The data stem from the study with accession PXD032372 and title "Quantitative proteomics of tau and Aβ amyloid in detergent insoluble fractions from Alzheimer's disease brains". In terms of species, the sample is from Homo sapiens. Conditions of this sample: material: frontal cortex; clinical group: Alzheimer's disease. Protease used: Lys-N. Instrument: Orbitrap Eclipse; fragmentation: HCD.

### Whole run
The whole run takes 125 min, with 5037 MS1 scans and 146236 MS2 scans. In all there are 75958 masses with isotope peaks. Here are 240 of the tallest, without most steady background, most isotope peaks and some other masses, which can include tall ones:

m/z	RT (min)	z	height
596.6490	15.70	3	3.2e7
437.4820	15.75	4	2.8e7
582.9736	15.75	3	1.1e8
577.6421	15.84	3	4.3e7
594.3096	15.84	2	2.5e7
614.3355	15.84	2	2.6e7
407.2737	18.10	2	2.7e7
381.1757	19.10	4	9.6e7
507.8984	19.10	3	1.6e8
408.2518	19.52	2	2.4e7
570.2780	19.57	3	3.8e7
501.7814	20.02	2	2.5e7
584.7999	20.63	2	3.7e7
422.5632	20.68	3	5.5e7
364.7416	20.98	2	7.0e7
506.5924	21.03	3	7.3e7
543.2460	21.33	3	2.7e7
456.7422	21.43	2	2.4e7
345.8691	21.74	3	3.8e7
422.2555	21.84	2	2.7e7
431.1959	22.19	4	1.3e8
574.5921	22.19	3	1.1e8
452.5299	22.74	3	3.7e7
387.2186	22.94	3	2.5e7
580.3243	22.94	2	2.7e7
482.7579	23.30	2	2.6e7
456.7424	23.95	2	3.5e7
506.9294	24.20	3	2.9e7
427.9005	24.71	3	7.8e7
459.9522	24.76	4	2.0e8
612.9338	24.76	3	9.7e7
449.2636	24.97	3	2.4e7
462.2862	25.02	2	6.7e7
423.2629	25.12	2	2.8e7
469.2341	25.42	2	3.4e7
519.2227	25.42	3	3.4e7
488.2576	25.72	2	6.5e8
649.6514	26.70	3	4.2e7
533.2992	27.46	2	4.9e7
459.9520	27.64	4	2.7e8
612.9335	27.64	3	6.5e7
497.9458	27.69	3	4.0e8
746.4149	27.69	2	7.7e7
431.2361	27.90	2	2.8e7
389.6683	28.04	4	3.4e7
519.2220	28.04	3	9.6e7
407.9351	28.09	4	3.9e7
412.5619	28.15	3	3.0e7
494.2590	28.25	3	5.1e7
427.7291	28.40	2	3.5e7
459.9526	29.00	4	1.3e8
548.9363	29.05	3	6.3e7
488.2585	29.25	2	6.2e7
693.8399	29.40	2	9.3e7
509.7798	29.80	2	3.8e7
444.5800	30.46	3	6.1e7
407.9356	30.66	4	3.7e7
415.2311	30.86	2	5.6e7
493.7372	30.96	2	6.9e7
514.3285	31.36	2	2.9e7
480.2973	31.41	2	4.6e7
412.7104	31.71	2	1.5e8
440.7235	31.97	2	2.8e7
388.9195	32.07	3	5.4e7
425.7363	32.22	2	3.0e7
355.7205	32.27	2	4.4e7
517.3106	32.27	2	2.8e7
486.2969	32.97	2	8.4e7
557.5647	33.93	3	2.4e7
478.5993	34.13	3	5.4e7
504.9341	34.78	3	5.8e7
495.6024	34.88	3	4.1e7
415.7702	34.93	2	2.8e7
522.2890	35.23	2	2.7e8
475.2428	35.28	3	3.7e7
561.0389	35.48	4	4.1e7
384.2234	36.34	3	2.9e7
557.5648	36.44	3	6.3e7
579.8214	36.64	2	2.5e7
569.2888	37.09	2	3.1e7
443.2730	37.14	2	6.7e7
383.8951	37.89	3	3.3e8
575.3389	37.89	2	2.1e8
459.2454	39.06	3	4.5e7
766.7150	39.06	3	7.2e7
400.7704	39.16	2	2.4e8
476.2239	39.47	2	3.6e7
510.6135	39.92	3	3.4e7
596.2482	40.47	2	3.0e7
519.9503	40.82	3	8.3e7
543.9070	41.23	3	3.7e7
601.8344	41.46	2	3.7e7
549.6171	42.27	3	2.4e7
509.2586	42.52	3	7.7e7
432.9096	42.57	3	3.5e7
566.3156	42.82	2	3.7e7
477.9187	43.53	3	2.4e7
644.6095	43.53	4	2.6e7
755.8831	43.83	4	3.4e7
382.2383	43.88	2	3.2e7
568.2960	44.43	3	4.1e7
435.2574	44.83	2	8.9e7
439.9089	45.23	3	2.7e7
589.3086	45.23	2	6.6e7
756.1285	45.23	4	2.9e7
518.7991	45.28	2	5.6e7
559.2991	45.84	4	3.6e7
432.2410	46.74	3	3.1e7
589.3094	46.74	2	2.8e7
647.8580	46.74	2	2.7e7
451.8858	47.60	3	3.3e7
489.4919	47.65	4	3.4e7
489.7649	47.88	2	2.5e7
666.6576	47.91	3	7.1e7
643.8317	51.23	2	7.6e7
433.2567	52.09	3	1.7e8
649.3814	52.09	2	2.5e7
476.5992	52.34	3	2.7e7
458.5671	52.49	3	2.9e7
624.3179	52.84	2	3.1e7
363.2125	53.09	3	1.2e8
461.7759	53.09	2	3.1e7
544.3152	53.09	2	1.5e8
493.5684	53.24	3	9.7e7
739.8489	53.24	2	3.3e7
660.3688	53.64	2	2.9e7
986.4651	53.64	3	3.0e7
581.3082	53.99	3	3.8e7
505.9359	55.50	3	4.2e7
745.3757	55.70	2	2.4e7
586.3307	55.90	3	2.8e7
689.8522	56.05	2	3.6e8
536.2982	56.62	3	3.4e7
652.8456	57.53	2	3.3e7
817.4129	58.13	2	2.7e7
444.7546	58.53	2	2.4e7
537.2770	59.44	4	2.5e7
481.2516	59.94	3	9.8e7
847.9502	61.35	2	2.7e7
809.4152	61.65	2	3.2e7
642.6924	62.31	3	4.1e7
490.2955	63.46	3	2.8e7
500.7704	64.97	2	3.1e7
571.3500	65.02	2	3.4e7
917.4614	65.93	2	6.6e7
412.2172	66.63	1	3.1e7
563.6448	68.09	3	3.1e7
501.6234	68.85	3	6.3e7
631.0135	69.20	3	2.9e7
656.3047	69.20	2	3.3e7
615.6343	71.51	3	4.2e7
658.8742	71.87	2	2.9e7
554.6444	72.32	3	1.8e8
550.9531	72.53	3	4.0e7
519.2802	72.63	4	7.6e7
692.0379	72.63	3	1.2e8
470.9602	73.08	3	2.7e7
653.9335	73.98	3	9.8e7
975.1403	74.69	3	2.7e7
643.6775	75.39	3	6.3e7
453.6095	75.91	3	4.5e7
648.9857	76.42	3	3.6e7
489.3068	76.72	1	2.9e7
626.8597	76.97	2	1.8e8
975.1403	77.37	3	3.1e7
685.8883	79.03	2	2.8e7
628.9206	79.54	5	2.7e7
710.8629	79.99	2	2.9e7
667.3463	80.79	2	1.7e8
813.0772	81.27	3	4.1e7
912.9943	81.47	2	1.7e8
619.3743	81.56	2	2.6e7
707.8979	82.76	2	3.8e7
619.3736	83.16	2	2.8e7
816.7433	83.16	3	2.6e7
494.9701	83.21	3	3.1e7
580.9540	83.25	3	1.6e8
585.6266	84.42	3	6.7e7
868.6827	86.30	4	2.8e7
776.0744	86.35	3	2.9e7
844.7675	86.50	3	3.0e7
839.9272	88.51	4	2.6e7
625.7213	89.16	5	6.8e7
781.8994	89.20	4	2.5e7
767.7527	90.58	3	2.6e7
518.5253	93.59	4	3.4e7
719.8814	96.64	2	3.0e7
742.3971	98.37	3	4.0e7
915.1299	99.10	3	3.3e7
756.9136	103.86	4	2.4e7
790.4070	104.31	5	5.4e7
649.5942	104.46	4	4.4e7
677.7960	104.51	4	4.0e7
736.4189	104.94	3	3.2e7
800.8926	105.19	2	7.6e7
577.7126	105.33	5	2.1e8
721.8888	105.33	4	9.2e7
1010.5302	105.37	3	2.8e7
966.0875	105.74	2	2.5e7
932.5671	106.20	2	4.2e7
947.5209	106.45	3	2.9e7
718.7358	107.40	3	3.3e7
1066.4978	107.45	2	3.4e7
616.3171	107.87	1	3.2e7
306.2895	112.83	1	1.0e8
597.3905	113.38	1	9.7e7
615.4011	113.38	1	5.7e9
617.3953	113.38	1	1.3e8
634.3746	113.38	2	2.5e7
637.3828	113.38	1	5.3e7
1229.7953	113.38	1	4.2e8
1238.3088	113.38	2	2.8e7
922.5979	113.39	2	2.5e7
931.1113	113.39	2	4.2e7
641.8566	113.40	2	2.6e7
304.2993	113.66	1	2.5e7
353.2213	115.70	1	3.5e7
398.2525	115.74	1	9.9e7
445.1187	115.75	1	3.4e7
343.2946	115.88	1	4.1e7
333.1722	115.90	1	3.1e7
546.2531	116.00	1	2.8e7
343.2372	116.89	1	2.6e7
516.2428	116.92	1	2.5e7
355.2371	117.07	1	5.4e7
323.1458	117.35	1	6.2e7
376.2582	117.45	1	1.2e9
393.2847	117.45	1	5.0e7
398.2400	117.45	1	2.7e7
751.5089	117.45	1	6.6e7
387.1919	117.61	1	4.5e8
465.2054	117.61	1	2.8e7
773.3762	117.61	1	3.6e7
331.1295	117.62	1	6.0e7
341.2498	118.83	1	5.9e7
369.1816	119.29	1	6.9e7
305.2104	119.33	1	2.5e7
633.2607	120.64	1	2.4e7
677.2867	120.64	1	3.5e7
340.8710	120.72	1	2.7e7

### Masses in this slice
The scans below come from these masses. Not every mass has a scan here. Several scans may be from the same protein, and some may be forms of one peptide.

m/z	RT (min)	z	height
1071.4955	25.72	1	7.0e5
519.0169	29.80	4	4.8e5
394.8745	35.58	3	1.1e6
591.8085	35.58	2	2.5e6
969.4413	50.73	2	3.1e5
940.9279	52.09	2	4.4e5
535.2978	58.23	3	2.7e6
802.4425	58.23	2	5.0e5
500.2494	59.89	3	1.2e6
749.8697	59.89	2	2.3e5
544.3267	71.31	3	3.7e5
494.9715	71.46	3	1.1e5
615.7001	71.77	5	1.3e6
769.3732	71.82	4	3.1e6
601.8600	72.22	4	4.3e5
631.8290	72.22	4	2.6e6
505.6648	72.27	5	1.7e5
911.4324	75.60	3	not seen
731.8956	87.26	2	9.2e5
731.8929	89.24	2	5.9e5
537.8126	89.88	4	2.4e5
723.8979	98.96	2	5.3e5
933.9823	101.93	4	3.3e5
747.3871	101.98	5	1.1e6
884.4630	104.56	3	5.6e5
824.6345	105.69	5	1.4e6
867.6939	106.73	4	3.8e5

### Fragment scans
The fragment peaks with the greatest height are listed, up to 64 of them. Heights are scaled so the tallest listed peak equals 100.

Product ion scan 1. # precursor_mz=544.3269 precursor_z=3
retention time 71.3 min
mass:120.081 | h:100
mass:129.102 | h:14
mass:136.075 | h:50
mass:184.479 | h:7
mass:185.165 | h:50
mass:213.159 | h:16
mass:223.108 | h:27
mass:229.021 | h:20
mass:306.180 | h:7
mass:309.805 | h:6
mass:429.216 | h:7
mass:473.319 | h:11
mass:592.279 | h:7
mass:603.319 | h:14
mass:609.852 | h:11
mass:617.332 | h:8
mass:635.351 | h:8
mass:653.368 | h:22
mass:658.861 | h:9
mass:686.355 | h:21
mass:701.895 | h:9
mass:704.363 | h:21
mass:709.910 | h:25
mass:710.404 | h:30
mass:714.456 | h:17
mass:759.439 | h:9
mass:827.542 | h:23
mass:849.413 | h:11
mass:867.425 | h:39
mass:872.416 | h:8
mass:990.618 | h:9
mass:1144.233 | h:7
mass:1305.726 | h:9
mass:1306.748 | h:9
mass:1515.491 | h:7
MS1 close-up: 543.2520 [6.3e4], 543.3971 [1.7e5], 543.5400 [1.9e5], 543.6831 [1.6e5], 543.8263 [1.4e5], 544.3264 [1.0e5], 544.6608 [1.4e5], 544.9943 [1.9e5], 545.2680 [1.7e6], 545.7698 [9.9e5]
Fragment annotation: y4 473.319; y6 +QI 714.456; y7 +L 827.542; y8 +Y 990.618; y10²⁺ +NN 609.852; y11 +S 1305.726; y11²⁺ 653.368; y12²⁺ +L 709.910; y13²⁺ +V 759.439; b2 +IV 213.159; y1-H2O 129.102; a2 185.165; Imm-Y 136.075
Suggested sequence: IVLSNNYLQIRGIK
Reliability: 99%
Source protein: Neural cell adhesion molecule 1 (NCAM1, P13591)

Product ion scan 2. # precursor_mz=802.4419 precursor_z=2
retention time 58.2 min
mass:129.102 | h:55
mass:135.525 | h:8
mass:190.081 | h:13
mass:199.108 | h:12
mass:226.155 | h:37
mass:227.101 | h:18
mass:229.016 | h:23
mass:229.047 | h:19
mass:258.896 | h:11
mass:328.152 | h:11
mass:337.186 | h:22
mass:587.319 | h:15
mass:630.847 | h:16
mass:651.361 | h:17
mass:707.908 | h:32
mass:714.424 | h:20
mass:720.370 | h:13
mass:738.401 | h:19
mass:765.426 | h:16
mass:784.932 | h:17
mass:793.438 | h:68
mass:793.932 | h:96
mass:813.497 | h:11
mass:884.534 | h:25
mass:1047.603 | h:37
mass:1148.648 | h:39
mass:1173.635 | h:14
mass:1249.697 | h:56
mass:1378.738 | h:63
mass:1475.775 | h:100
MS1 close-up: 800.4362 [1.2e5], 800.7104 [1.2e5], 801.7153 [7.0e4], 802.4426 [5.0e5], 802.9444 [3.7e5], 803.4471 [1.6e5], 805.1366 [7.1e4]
Fragment annotation: y2 +NG 190.081; y7 714.424; y8 +V 813.497; y9 +A 884.534; y10 +Y 1047.603; y11 +T 1148.648; y12 +T 1249.697; y13 +E 1378.738; y14 +P 1475.775; y14²⁺ 738.401; b2 +KP 226.155; b6 720.370; b12²⁺ 651.361; b13²⁺ +L 707.908; b3-H2O 337.186; precursor-H2O²⁺ 793.438; precursor-NH3²⁺ 793.932; int(PE-CO) 199.108; int(PE) 227.101; int(PET) 328.152
Suggested sequence: KPETTYAVRLAALNG
Reliability: 99%
Source protein: Neural cell adhesion molecule 1 (NCAM1, P13591)

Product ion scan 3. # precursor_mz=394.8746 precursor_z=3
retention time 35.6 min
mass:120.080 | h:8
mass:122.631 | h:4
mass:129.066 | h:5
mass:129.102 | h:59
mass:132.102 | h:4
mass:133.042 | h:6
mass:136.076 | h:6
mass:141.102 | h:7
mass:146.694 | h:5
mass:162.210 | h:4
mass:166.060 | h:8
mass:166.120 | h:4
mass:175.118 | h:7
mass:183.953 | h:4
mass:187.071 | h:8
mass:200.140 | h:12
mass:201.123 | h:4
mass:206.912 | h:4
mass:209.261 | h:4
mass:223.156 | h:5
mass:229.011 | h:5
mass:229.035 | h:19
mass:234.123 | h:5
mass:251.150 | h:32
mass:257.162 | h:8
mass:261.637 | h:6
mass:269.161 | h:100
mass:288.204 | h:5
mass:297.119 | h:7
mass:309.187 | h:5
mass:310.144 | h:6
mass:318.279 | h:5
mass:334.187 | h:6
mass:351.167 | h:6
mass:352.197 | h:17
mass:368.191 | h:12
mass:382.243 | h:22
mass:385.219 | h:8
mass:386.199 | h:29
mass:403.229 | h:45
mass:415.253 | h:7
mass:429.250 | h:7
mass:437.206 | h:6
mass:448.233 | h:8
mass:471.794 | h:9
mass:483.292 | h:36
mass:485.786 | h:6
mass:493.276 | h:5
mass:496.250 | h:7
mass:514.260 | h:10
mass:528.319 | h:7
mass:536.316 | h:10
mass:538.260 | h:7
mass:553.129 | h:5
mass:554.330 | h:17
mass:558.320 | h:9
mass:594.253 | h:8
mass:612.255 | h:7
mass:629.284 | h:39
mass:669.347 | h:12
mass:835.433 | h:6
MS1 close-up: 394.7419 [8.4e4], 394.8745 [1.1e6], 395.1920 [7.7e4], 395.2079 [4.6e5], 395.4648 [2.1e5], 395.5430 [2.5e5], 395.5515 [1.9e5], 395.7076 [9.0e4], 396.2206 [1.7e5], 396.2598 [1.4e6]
Fragment annotation: y1 +L 132.102; y2 +H 269.161; y3 +I 382.243; y4 +T 483.292; y5 +A 554.330; y6 +D 669.347; b2 +KA 200.140; b3 +G 257.162; b4 +E 386.199; b5 +Q 514.260; b6 +D 629.284; y2-H2O 251.150; y5-H2O 536.316; b3-H2O²⁺ 120.080; b4-H2O 368.191; b5-H2O 496.250; b6-NH3 612.255; int(AG) 129.066; int(GE) 187.071; int(TIH-H2O) 334.187; int(TIH) 352.197
Suggested sequence: KAGEQDATIHL
Reliability: 99%
Source protein: Neural cell adhesion molecule 1 (NCAM1, P13591)

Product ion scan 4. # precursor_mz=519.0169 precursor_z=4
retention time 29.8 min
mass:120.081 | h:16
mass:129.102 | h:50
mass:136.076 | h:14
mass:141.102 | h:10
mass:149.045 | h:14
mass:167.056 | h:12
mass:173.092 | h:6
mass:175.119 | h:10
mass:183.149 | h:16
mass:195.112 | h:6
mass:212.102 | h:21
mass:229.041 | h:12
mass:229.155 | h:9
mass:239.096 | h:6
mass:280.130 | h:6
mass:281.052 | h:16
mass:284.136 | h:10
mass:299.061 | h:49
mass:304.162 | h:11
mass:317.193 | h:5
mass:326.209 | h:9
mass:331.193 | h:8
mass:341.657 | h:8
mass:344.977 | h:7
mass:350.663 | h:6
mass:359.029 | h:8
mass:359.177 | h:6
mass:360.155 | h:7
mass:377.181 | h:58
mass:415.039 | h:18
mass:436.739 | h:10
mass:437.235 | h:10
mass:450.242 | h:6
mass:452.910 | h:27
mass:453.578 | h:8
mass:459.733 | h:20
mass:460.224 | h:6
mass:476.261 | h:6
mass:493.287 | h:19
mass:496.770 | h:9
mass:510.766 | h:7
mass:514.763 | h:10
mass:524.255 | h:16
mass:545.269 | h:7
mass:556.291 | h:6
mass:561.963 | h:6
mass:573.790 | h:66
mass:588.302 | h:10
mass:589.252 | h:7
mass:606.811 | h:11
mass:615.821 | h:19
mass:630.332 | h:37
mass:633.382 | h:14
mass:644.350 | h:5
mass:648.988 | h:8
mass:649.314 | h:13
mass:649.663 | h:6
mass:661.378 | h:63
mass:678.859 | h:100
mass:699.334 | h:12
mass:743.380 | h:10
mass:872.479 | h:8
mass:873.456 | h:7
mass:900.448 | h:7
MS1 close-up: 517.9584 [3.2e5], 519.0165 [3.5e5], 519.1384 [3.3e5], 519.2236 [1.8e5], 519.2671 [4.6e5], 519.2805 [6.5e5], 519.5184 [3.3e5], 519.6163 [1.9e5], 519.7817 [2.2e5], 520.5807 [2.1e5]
Fragment annotation: y1 +R 175.119; y2 +E 304.162; y7²⁺ 459.733; y8²⁺ +E 524.255; y9²⁺ +V 573.790; y10²⁺ +I 630.332; y11²⁺ +P 678.859; y11³⁺ 452.910; y12²⁺ +E 743.380; y16³⁺ 648.988; b5 588.302; b6²⁺ +E 359.177; y7-H2O 900.448; b6-H2O 699.334; b6-NH3²⁺ 350.663; precursor-NH3⁴⁺ 514.763
Suggested sequence: KDESKEPIVEVRTEEER
Reliability: 99%
Source protein: Neural cell adhesion molecule 1 (NCAM1, P13591)

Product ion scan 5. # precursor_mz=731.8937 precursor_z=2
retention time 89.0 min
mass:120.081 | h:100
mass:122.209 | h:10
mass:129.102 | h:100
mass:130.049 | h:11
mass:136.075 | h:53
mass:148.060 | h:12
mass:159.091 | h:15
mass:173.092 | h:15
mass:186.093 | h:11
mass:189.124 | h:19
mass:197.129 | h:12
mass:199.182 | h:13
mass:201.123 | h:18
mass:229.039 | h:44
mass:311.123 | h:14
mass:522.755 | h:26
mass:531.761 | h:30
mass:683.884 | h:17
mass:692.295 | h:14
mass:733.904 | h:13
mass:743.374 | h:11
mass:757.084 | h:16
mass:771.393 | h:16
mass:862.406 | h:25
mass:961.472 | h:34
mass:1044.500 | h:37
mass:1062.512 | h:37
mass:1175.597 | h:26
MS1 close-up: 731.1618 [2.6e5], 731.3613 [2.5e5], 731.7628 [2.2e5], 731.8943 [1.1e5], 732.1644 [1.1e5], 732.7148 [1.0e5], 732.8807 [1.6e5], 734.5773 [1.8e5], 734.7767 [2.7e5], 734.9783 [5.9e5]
Fragment annotation: y2 +GL 189.124; b6 692.295; b8 +GI 862.406; b9 +V 961.472; b10 +T 1062.512; b10²⁺ 531.761; b11 +I 1175.597; b10-H2O 1044.500; b10-H2O²⁺ 522.755
Suggested sequence: KEASM[Oxidation]EGIVTIVGL
Reliability: 90%
Source protein: Neural cell adhesion molecule 1 (NCAM1, P13591)

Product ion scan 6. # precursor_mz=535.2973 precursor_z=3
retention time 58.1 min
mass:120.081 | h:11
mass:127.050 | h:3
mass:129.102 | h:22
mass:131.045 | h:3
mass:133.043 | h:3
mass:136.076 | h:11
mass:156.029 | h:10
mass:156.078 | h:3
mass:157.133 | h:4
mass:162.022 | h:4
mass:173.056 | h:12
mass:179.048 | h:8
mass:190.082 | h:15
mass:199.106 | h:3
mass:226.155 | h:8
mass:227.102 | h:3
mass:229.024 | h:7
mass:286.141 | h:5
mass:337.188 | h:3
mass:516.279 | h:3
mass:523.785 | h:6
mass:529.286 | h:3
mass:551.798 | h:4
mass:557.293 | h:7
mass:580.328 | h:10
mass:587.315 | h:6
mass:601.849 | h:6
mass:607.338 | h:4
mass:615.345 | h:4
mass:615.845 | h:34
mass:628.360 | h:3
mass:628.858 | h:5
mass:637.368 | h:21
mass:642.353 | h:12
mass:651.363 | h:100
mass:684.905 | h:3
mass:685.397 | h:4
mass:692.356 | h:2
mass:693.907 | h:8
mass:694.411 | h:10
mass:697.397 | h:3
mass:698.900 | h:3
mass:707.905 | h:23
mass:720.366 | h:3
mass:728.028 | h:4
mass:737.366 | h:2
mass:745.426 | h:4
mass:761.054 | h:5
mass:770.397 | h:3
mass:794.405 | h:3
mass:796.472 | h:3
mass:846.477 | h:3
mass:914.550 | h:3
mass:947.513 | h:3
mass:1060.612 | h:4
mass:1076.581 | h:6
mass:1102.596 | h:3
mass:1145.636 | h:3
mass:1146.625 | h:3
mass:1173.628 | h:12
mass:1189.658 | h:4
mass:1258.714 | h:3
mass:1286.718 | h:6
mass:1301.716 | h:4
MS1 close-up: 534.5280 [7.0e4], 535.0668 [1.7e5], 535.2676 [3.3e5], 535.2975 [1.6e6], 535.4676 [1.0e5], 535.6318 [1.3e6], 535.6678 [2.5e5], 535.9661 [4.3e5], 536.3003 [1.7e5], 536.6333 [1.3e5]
The same neutral mass as scan 2, at another charge and at about the same time. The peaks in common include scan 2's b2, b12²⁺, b13²⁺ and y2.
Fragment annotation: y2 +NG 190.082; b2 +KP 226.155; b5 +ETT 557.293; b9²⁺ 523.785; b10²⁺ +L 580.328; b11²⁺ +A 615.845; b12 +A 1301.716; b12²⁺ 651.363; b13²⁺ +L 707.905; y2-NH3 173.056; y3-NH3 286.141; y7-NH3 697.397; y8-NH3 796.472; b3-H2O 337.188; b11-NH3²⁺ 607.338; b12-H2O²⁺ 642.353; b13-H2O²⁺ 698.900; int(PE-CO) 199.106; int(PE) 227.102; Imm-Y 136.076
Suggested sequence: KPETTYAVRLAALNG
Reliability: 99%
Source protein: Neural cell adhesion molecule 1 (NCAM1, P13591)

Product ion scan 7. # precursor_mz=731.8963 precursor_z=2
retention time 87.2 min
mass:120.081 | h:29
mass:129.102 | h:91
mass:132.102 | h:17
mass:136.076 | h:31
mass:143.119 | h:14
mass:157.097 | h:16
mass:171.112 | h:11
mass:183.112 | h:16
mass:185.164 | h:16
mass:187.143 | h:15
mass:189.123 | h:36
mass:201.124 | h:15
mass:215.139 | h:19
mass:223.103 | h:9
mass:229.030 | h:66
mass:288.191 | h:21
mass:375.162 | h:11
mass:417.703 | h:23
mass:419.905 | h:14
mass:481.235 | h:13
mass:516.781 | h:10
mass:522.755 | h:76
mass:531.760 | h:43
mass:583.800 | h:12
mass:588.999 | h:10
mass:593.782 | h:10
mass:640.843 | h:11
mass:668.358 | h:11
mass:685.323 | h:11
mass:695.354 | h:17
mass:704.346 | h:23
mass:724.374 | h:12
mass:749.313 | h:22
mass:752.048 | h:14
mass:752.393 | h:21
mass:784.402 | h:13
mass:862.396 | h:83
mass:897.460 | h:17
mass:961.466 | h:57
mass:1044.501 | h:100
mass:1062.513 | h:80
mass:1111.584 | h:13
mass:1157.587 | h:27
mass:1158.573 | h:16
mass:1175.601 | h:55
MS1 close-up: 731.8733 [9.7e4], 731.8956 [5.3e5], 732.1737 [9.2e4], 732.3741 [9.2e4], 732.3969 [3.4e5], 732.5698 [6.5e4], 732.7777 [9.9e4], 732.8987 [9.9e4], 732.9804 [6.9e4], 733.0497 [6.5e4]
Same precursor as scan 5, but 2 min earlier. Recurring here: scan 5's b8, b9, b10, b10²⁺, b11 and y2.
Fragment annotation: y1 +L 132.102; y2 +G 189.123; y3 +V 288.191; b7 749.313; b7²⁺ 375.162; b8 +I 862.396; b9 +V 961.466; b9²⁺ 481.235; b10 +T 1062.513; b10²⁺ 531.760; b11 +I 1175.601; y2-H2O 171.112; b10-H2O 1044.501; b10-H2O²⁺ 522.755; b11-H2O 1157.587; b11-NH3 1158.573; int(VG-CO) 129.102; int(VG) 157.097; int(VT-H2O) 183.112; int(TI-CO) 187.143; int(VT) 201.124; int(TI) 215.139
Suggested sequence: KEASM[Oxidation]EGIVTIVGL
Reliability: 99%
Source protein: Neural cell adhesion molecule 1 (NCAM1, P13591)

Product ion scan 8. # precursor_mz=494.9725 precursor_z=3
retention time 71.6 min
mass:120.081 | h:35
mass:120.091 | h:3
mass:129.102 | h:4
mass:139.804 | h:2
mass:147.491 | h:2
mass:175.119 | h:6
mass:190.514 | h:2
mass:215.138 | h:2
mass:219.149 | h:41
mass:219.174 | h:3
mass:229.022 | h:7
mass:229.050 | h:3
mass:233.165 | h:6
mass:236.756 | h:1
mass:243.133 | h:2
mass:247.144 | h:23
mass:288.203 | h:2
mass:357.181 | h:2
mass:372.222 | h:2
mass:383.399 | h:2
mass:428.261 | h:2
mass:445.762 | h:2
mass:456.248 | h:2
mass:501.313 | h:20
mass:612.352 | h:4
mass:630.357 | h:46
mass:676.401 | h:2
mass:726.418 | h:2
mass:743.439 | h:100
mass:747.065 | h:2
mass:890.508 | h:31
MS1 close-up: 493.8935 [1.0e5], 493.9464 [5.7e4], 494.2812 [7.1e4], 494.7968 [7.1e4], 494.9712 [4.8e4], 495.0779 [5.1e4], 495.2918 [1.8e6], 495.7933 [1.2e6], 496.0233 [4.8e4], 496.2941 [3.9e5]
Fragment annotation: y6 630.357; y7 +I 743.439; b2²⁺ +KK 129.102; int(QLVD) 456.248
Suggested sequence: KKGKAINIGQLVDV
Reliability: 30%
Other contenders: LEQKLKEIRNLV (25%); other (45%)
Source protein: Protein RRP5 homolog (PDCD11, Q14690), if the peptide is right

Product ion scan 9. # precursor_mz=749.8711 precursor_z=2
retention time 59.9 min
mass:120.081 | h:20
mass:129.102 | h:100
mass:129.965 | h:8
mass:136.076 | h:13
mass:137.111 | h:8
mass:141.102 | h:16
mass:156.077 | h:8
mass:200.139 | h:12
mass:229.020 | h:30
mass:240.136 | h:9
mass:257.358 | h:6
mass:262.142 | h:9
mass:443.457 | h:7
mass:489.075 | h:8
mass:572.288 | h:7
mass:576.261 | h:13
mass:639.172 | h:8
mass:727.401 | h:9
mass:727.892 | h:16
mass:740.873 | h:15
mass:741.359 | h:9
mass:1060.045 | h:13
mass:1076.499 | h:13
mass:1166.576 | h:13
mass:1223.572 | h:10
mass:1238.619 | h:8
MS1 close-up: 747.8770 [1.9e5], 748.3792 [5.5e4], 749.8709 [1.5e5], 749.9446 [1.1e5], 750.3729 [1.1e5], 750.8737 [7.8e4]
Fragment annotation: y2 +KD 262.142; y6 576.261; y10 1076.499; y11 +F 1223.572; b10 1166.576; precursor-H2O²⁺ 740.873; precursor-NH3²⁺ 741.359; Imm-F 120.081
Suggested sequence: KFFLC[Carbamidomethyl]QVAGDAKD
Reliability: 90%
Source protein: Neural cell adhesion molecule 1 (NCAM1, P13591)

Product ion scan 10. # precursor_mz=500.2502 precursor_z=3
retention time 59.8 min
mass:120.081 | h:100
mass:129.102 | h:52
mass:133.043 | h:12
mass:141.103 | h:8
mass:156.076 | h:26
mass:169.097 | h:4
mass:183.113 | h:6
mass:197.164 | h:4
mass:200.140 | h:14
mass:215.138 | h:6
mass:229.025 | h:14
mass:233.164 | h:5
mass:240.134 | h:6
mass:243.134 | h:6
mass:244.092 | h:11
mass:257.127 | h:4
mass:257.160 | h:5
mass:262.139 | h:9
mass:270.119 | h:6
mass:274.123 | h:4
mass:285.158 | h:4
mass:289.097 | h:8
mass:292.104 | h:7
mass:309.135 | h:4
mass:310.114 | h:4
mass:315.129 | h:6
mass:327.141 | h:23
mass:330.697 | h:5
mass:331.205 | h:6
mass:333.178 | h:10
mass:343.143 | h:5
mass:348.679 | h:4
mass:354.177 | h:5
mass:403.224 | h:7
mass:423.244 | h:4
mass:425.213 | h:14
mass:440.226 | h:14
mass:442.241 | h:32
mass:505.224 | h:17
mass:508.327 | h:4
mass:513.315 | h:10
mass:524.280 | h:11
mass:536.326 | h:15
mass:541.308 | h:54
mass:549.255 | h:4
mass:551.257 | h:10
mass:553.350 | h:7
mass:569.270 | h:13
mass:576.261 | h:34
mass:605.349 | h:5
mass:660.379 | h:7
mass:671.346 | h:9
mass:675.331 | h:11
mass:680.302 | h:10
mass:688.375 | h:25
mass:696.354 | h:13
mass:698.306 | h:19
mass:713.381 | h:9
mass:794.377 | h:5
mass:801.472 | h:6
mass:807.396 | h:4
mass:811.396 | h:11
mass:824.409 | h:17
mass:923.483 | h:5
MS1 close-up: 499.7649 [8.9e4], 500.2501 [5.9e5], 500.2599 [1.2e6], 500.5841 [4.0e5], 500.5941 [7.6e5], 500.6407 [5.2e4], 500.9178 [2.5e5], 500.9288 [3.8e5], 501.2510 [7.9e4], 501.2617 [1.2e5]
Fragment annotation: y2 +KD 262.139; y3 +A 333.178; y5 +GD 505.224; y6 +A 576.261; y7 +V 675.331; b3 +KFF 423.244; b4 +L 536.326; b5 +C[Carbamidomethyl] 696.354; b5²⁺ 348.679; b6 +Q 824.409; b7 +V 923.483; b6-NH3 807.396; a4 508.327; int(AGD) 244.092; int(AGDA) 315.129; Imm-F 120.081; Imm-C(cam) 133.043
Suggested sequence: KFFLC[Carbamidomethyl]QVAGDAKD
Reliability: 99%
Source protein: Neural cell adhesion molecule 1 (NCAM1, P13591)

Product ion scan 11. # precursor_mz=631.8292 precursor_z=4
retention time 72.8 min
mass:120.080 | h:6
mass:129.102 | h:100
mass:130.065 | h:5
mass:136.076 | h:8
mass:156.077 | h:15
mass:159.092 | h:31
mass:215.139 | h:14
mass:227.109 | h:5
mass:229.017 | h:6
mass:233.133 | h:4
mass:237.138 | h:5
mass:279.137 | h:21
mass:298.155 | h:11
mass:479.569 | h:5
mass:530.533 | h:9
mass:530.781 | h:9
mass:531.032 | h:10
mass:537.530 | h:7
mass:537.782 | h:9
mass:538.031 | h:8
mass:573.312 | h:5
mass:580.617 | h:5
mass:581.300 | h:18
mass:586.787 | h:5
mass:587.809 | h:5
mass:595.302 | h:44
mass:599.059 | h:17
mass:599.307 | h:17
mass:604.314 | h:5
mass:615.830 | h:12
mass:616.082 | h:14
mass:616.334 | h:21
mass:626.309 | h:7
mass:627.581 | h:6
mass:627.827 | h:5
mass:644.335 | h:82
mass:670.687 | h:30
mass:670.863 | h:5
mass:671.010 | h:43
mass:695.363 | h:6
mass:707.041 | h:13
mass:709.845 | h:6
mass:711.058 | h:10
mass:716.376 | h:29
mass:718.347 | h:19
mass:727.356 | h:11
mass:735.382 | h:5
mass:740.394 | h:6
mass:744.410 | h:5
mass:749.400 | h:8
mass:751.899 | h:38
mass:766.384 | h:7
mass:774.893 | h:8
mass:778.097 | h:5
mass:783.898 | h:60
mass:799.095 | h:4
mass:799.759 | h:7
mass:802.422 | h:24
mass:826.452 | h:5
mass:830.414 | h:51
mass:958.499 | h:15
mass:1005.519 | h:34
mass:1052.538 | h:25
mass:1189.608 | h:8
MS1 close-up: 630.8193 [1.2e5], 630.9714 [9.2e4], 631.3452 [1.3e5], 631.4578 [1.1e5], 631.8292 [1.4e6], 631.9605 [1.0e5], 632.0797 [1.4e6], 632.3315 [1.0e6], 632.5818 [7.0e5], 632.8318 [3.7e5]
Fragment annotation: y2 +M[Oxidation]L 279.137; y12²⁺ 670.863; y13²⁺ +E 735.382; y14²⁺ +P 783.898; y20³⁺ 766.384; b6 644.335; b7 +W 830.414; b8 +K 958.499; b18²⁺ 1005.519; b18³⁺ 670.687; b19³⁺ +H 716.376; b20³⁺ +V 749.400; y2-CH4SO 215.139; y14-CH4SO²⁺ 751.899; y14-H2O²⁺ 774.893; a7 802.422; precursor-CH4SO⁴⁺ 615.830; precursor-NH3⁴⁺ 627.581; Imm-W 159.092; precursor-CH4SO⁴⁺+i 616.082; precursor-CH4SO⁴⁺+2i 616.334; precursor-NH3⁴⁺+i 627.827
Suggested sequence: RALSSEWKPEIRLPSGSDHVM[Oxidation]L
Reliability: 90%
Source protein: Neural cell adhesion molecule 1 (NCAM1, P13591)

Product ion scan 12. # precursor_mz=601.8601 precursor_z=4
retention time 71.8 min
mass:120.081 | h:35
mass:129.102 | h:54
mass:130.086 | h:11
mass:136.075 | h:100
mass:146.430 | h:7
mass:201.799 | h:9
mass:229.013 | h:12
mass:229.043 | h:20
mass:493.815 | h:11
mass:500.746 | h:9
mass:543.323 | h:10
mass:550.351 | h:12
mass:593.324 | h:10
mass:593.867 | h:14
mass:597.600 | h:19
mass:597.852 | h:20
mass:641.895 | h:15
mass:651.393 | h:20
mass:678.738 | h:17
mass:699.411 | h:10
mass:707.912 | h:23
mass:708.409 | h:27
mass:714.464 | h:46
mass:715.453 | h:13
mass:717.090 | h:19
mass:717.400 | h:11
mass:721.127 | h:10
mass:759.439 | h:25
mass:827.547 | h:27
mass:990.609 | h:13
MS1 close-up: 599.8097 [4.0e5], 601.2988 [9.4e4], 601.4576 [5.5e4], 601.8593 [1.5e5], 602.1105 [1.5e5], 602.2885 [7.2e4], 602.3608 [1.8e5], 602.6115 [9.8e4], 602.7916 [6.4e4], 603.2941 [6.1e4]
Relative to scan 1, the neutral mass is about 773.45 Da heavier. The peaks in common include scan 1's y6, y7, y8 and y13²⁺.
Fragment annotation: y6 714.464; y7 +L 827.547; y8 +Y 990.609; y13²⁺ 759.439; b2²⁺ +KK 129.102; b8²⁺ 493.815; b9²⁺ +L 550.351; b10²⁺ +S 593.867; b12²⁺ +NN 707.912; y1-NH3 130.086; precursor-NH3⁴⁺ 597.600; Imm-F 120.081; Imm-Y 136.075; precursor-NH3⁴⁺+i 597.852; b12²⁺+i 708.409
Suggested sequence: KKDVRFIVLSNNYLQIRGIK
Reliability: 90%
Source protein: Neural cell adhesion molecule 1 (NCAM1, P13591)

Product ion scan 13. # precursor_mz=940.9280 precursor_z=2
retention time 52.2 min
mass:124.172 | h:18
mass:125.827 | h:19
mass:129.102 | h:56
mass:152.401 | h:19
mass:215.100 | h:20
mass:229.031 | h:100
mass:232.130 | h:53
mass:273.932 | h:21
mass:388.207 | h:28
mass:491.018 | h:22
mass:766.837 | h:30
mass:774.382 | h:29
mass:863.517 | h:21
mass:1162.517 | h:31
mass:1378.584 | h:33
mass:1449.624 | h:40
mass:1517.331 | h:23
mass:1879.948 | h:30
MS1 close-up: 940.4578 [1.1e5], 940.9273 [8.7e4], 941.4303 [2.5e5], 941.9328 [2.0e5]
Fragment annotation: y2 +NV 232.130; b3 +KC[Carbamidomethyl]V 388.207; b7 774.382; b11 1162.517; b13 +SE 1378.584; b14 +A 1449.624; y2-NH3 215.100; b15-H2O²⁺ 766.837
Suggested sequence: KC[Carbamidomethyl]VVTGEDGSESEATVNV
Reliability: 90%
Source protein: Neural cell adhesion molecule 1 (NCAM1, P13591)

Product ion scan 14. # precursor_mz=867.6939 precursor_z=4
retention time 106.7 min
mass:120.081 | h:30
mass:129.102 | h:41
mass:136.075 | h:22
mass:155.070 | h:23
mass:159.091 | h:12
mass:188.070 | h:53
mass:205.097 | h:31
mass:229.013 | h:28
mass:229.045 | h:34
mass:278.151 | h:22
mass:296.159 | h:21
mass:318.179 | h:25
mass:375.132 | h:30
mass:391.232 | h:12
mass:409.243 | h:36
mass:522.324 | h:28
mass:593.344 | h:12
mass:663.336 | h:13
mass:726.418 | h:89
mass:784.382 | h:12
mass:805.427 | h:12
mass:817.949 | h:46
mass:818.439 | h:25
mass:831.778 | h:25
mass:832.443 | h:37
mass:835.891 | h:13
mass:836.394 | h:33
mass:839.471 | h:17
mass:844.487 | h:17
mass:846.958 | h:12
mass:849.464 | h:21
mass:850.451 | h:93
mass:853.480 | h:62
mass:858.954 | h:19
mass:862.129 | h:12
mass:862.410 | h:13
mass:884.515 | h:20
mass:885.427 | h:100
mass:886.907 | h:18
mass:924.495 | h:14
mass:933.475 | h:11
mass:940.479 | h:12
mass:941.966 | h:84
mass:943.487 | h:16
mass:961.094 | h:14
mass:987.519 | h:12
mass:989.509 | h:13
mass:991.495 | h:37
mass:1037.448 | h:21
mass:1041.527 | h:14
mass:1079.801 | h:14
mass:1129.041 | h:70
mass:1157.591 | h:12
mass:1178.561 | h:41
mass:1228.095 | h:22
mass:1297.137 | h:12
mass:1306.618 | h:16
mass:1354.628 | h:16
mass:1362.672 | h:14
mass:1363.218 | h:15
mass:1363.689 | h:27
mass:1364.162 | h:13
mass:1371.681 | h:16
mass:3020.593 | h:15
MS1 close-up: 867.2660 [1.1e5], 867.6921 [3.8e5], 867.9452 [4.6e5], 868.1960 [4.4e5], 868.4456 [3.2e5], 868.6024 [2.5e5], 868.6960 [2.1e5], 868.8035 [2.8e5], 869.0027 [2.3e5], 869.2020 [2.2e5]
Fragment annotation: y1 +W 205.097; y2 +I 318.179; y6 726.418; b15²⁺ 835.891; b16²⁺ +V 885.427; b17²⁺ +I 941.966; b18²⁺ +V 991.495; b20²⁺ +C[Carbamidomethyl]D 1129.041; b21²⁺ +V 1178.561; b22²⁺ +V 1228.095; b25²⁺ +SSL 1371.681; b24-NH3²⁺ 1306.618; b25-H2O²⁺ 1362.672; int(PTP-H2O) 278.151; int(PTP) 296.159; int(VC[Carbamidomethyl]D) 375.132; int(LPPT) 409.243; int(PPTII) 522.324; Imm-F 120.081; Imm-W 159.091
Suggested sequence: KNAPTPQEFREGEDAVIVC[Carbamidomethyl]DVVSSLPPTIIW
Reliability: 90%
Source protein: Neural cell adhesion molecule 1 (NCAM1, P13591)

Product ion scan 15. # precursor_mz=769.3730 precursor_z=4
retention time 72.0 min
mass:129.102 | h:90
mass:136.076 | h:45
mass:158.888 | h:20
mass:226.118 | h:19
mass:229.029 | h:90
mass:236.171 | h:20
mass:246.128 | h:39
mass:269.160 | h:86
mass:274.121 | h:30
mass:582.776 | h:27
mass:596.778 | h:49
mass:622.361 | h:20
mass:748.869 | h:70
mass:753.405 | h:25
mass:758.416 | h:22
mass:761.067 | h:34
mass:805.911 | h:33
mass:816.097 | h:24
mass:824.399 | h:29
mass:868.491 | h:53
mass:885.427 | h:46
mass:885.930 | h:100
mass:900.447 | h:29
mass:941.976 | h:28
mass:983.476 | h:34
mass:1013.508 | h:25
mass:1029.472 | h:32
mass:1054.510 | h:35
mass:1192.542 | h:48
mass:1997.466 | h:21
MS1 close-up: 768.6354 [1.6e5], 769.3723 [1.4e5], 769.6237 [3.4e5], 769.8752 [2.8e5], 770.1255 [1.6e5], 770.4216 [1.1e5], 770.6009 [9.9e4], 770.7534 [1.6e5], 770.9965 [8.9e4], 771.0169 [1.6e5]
Fragment annotation: y2 +HL 269.160; y9 983.476; y10 +A 1054.510; y14²⁺ 748.869; y16²⁺ +C[Carbamidomethyl]I 885.427; y17²⁺ +I 941.976; b8 900.447; b9 +E 1029.472; b10 +Y 1192.542; b10²⁺ 596.778; int(IC[Carbamidomethyl]-CO) 246.128; int(IC[Carbamidomethyl]) 274.121; Imm-Y 136.076
Suggested sequence: KVDKNDEAEYIC[Carbamidomethyl]IAENKAGEQDATIHL
Reliability: 90%
Source protein: Neural cell adhesion molecule 1 (NCAM1, P13591)

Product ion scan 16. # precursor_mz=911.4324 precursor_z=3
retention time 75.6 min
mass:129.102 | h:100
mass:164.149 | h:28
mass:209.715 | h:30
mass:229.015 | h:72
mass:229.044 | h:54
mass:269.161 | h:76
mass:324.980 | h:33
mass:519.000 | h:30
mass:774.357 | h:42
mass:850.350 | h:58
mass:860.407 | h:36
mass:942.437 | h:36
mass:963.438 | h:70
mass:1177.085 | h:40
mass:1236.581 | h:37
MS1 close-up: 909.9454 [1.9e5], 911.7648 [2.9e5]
Fragment annotation: y2 +HL 269.161; b7 850.350; b8 +I 963.438; b10 +C[Carbamidomethyl]I 1236.581
Suggested sequence: KNDEAEYIC[Carbamidomethyl]IAENKAGEQDATIHL
Reliability: 60%
Other contenders: other (40%)
Source protein: Neural cell adhesion molecule 1 (NCAM1, P13591), if the peptide is right

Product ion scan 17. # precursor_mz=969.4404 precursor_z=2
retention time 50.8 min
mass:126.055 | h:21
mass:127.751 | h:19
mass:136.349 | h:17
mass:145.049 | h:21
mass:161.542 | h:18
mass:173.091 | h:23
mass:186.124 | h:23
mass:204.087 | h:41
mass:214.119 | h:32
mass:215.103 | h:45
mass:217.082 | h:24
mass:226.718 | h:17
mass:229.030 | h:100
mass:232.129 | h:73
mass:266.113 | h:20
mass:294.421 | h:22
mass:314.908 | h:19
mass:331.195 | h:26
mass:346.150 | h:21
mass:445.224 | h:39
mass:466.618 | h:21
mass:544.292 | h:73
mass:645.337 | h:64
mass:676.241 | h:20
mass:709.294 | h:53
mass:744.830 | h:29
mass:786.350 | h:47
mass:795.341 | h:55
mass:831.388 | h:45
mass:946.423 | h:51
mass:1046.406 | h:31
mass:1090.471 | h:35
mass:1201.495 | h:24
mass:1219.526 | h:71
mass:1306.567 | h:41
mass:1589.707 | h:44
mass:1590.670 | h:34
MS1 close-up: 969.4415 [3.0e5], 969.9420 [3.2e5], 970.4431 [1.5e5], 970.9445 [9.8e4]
Against scan 13, the neutral mass is about 57.02 Da heavier. Recurring here: that scan's y2. Shifted by that mass: scan 13's b3 to 445.224, b7 to 831.388, b11 to 1219.526.
Fragment annotation: y2 +NV 232.129; y3 +V 331.195; b1 +[Carbamidomethyl]-K 186.124; b2 +C[Carbamidomethyl] 346.150; b3 +V 445.224; b4 +V 544.292; b5 +T 645.337; b7 +GE 831.388; b8 +D 946.423; b10 +GS 1090.471; b11 +E 1219.526; b12 +S 1306.567; y2-H2O 214.119; y2-NH3 215.103; b11-H2O 1201.495; b13-H2O²⁺ 709.294; b14-H2O²⁺ 744.830; b15-NH3 1590.670; b15-H2O²⁺ 795.341; int(AT) 173.091; int(SE) 217.082
Suggested sequence: [Carbamidomethyl]-KC[Carbamidomethyl]VVTGEDGSESEATVNV
Reliability: 90%
Source protein: Neural cell adhesion molecule 1 (NCAM1, P13591)

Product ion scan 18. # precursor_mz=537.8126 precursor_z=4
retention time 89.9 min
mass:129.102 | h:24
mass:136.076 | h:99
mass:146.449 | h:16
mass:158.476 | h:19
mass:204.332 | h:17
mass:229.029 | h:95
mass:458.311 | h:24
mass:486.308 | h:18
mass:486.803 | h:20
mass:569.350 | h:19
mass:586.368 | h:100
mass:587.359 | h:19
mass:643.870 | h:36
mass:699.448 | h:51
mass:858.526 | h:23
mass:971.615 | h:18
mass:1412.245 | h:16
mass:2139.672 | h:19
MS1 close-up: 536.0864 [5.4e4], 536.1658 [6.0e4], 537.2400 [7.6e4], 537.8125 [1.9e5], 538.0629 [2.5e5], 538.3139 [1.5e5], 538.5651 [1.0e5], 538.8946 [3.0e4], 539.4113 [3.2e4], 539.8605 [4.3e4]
Fragment annotation: y4 458.311; y5 +Q 586.368; y6 +L 699.448; b7 858.526; b8 +L 971.615; b8²⁺ 486.308; b11²⁺ +SNN 643.870; y5-NH3 569.350; Imm-Y 136.076
Suggested sequence: KDVRFIVLSNNYLQIRGI
Reliability: 90%
Source protein: Neural cell adhesion molecule 1 (NCAM1, P13591)

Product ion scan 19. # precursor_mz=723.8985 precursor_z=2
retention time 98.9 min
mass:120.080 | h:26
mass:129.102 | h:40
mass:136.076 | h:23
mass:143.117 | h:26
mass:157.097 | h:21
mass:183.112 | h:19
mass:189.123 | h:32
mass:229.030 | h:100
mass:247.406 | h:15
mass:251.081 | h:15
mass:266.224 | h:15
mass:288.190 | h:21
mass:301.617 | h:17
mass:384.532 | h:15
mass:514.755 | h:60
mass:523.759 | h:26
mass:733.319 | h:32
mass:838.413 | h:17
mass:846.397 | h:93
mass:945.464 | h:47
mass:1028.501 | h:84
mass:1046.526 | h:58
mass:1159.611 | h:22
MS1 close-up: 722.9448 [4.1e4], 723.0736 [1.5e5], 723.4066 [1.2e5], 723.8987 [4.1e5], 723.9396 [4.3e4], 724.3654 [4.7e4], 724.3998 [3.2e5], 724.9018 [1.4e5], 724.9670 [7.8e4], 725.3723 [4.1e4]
Relative to scan 5, the neutral mass is about 15.99 Da lighter. Recurring here: scan 5's y2. Moved by the same mass, divided by the ion's charge: scan 5's b8 to 846.397, b9 to 945.464, b10 to 1046.526, b10²⁺ to 523.759, b11 to 1159.611.
Fragment annotation: y2 +GL 189.123; y3 +V 288.190; b7 733.319; b8 +I 846.397; b9 +V 945.464; b10 +T 1046.526; b10²⁺ 523.759; b11 +I 1159.611; b10-H2O 1028.501; b10-H2O²⁺ 514.755; int(VG-CO) 129.102; int(VG) 157.097
Suggested sequence: KEASMEGIVTIVGL
Reliability: 90%
Source protein: Neural cell adhesion molecule 1 (NCAM1, P13591)

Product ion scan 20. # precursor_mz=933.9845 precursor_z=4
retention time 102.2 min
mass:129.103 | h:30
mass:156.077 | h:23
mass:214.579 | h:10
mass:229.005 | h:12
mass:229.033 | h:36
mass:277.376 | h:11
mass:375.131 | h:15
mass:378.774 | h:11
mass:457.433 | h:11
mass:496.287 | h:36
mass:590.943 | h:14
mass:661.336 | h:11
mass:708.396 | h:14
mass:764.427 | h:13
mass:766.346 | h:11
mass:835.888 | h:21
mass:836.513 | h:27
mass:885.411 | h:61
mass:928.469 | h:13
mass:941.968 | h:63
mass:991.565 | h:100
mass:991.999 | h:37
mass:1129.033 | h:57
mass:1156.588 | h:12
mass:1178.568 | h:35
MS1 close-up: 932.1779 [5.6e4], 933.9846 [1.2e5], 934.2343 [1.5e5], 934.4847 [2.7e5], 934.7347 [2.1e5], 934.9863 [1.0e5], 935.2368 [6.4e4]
Relative to scan 14, this peptide measures about 265.16 Da heavier. Recurring here: that scan's b15²⁺, b16²⁺, b17²⁺, b20²⁺ and b21²⁺. Moved by the same mass: scan 14's y6 to 991.565 (y8 here).
Fragment annotation: y1 +H 156.077; y8 991.565; y8²⁺ 496.287; b15²⁺ 835.888; b16²⁺ +V 885.411; b17²⁺ +I 941.968; b18³⁺ +V 661.336; b20²⁺ +C[Carbamidomethyl]D 1129.033; b21²⁺ +V 1178.568; int(VC[Carbamidomethyl]D) 375.131
Suggested sequence: KNAPTPQEFREGEDAVIVC[Carbamidomethyl]DVVSSLPPTIIWKH
Reliability: 90%
Source protein: Neural cell adhesion molecule 1 (NCAM1, P13591)

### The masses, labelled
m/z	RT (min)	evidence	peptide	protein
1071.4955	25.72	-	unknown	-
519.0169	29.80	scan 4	KDESKEPIVEVRTEEER	NCAM1
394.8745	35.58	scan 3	KAGEQDATIHL	NCAM1
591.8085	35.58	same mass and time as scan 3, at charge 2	KAGEQDATIHL	NCAM1
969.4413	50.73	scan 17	[Carbamidomethyl]-KC[Carbamidomethyl]VVTGEDGSESEATVNV	NCAM1
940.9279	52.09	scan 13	KC[Carbamidomethyl]VVTGEDGSESEATVNV	NCAM1
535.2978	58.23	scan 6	KPETTYAVRLAALNG	NCAM1
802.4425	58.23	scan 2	KPETTYAVRLAALNG	NCAM1
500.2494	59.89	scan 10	KFFLC[Carbamidomethyl]QVAGDAKD	NCAM1
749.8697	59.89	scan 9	KFFLC[Carbamidomethyl]QVAGDAKD	NCAM1
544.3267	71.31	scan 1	IVLSNNYLQIRGIK	NCAM1
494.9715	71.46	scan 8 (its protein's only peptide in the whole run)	KKGKAINIGQLVDV (only a guess)	PDCD11, if the peptide is right (rests on one peptide)
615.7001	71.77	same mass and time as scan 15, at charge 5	KVDKNDEAEYIC[Carbamidomethyl]IAENKAGEQDATIHL	NCAM1
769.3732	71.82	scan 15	KVDKNDEAEYIC[Carbamidomethyl]IAENKAGEQDATIHL	NCAM1
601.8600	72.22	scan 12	KKDVRFIVLSNNYLQIRGIK	NCAM1
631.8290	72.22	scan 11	RALSSEWKPEIRLPSGSDHVM[Oxidation]L	NCAM1
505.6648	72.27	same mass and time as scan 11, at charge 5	RALSSEWKPEIRLPSGSDHVM[Oxidation]L	NCAM1
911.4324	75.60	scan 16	KNDEAEYIC[Carbamidomethyl]IAENKAGEQDATIHL (uncertain)	NCAM1, if the peptide is right
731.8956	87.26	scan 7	KEASM[Oxidation]EGIVTIVGL	NCAM1
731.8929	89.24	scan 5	KEASM[Oxidation]EGIVTIVGL	NCAM1
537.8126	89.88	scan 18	KDVRFIVLSNNYLQIRGI	NCAM1
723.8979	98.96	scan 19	KEASMEGIVTIVGL	NCAM1
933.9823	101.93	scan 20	KNAPTPQEFREGEDAVIVC[Carbamidomethyl]DVVSSLPPTIIWKH	NCAM1
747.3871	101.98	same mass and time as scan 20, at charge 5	KNAPTPQEFREGEDAVIVC[Carbamidomethyl]DVVSSLPPTIIWKH	NCAM1
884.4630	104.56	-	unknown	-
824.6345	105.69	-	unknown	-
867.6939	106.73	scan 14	KNAPTPQEFREGEDAVIVC[Carbamidomethyl]DVVSSLPPTIIW	NCAM1

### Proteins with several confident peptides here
- Scans 1, 2, 3, 4, 5, 6, 7, 9, 10, 11, 12, 13, 14, 15, 17, 18, 19 and 20: 13 peptides of Neural cell adhesion molecule 1 (NCAM1, P13591). These scans cover residues 37-49, 95-112, 121-153, 161-180, 276-302, 563-591, 650-671 and 781-797 of its 858 residues. Scan 16 may belong here too.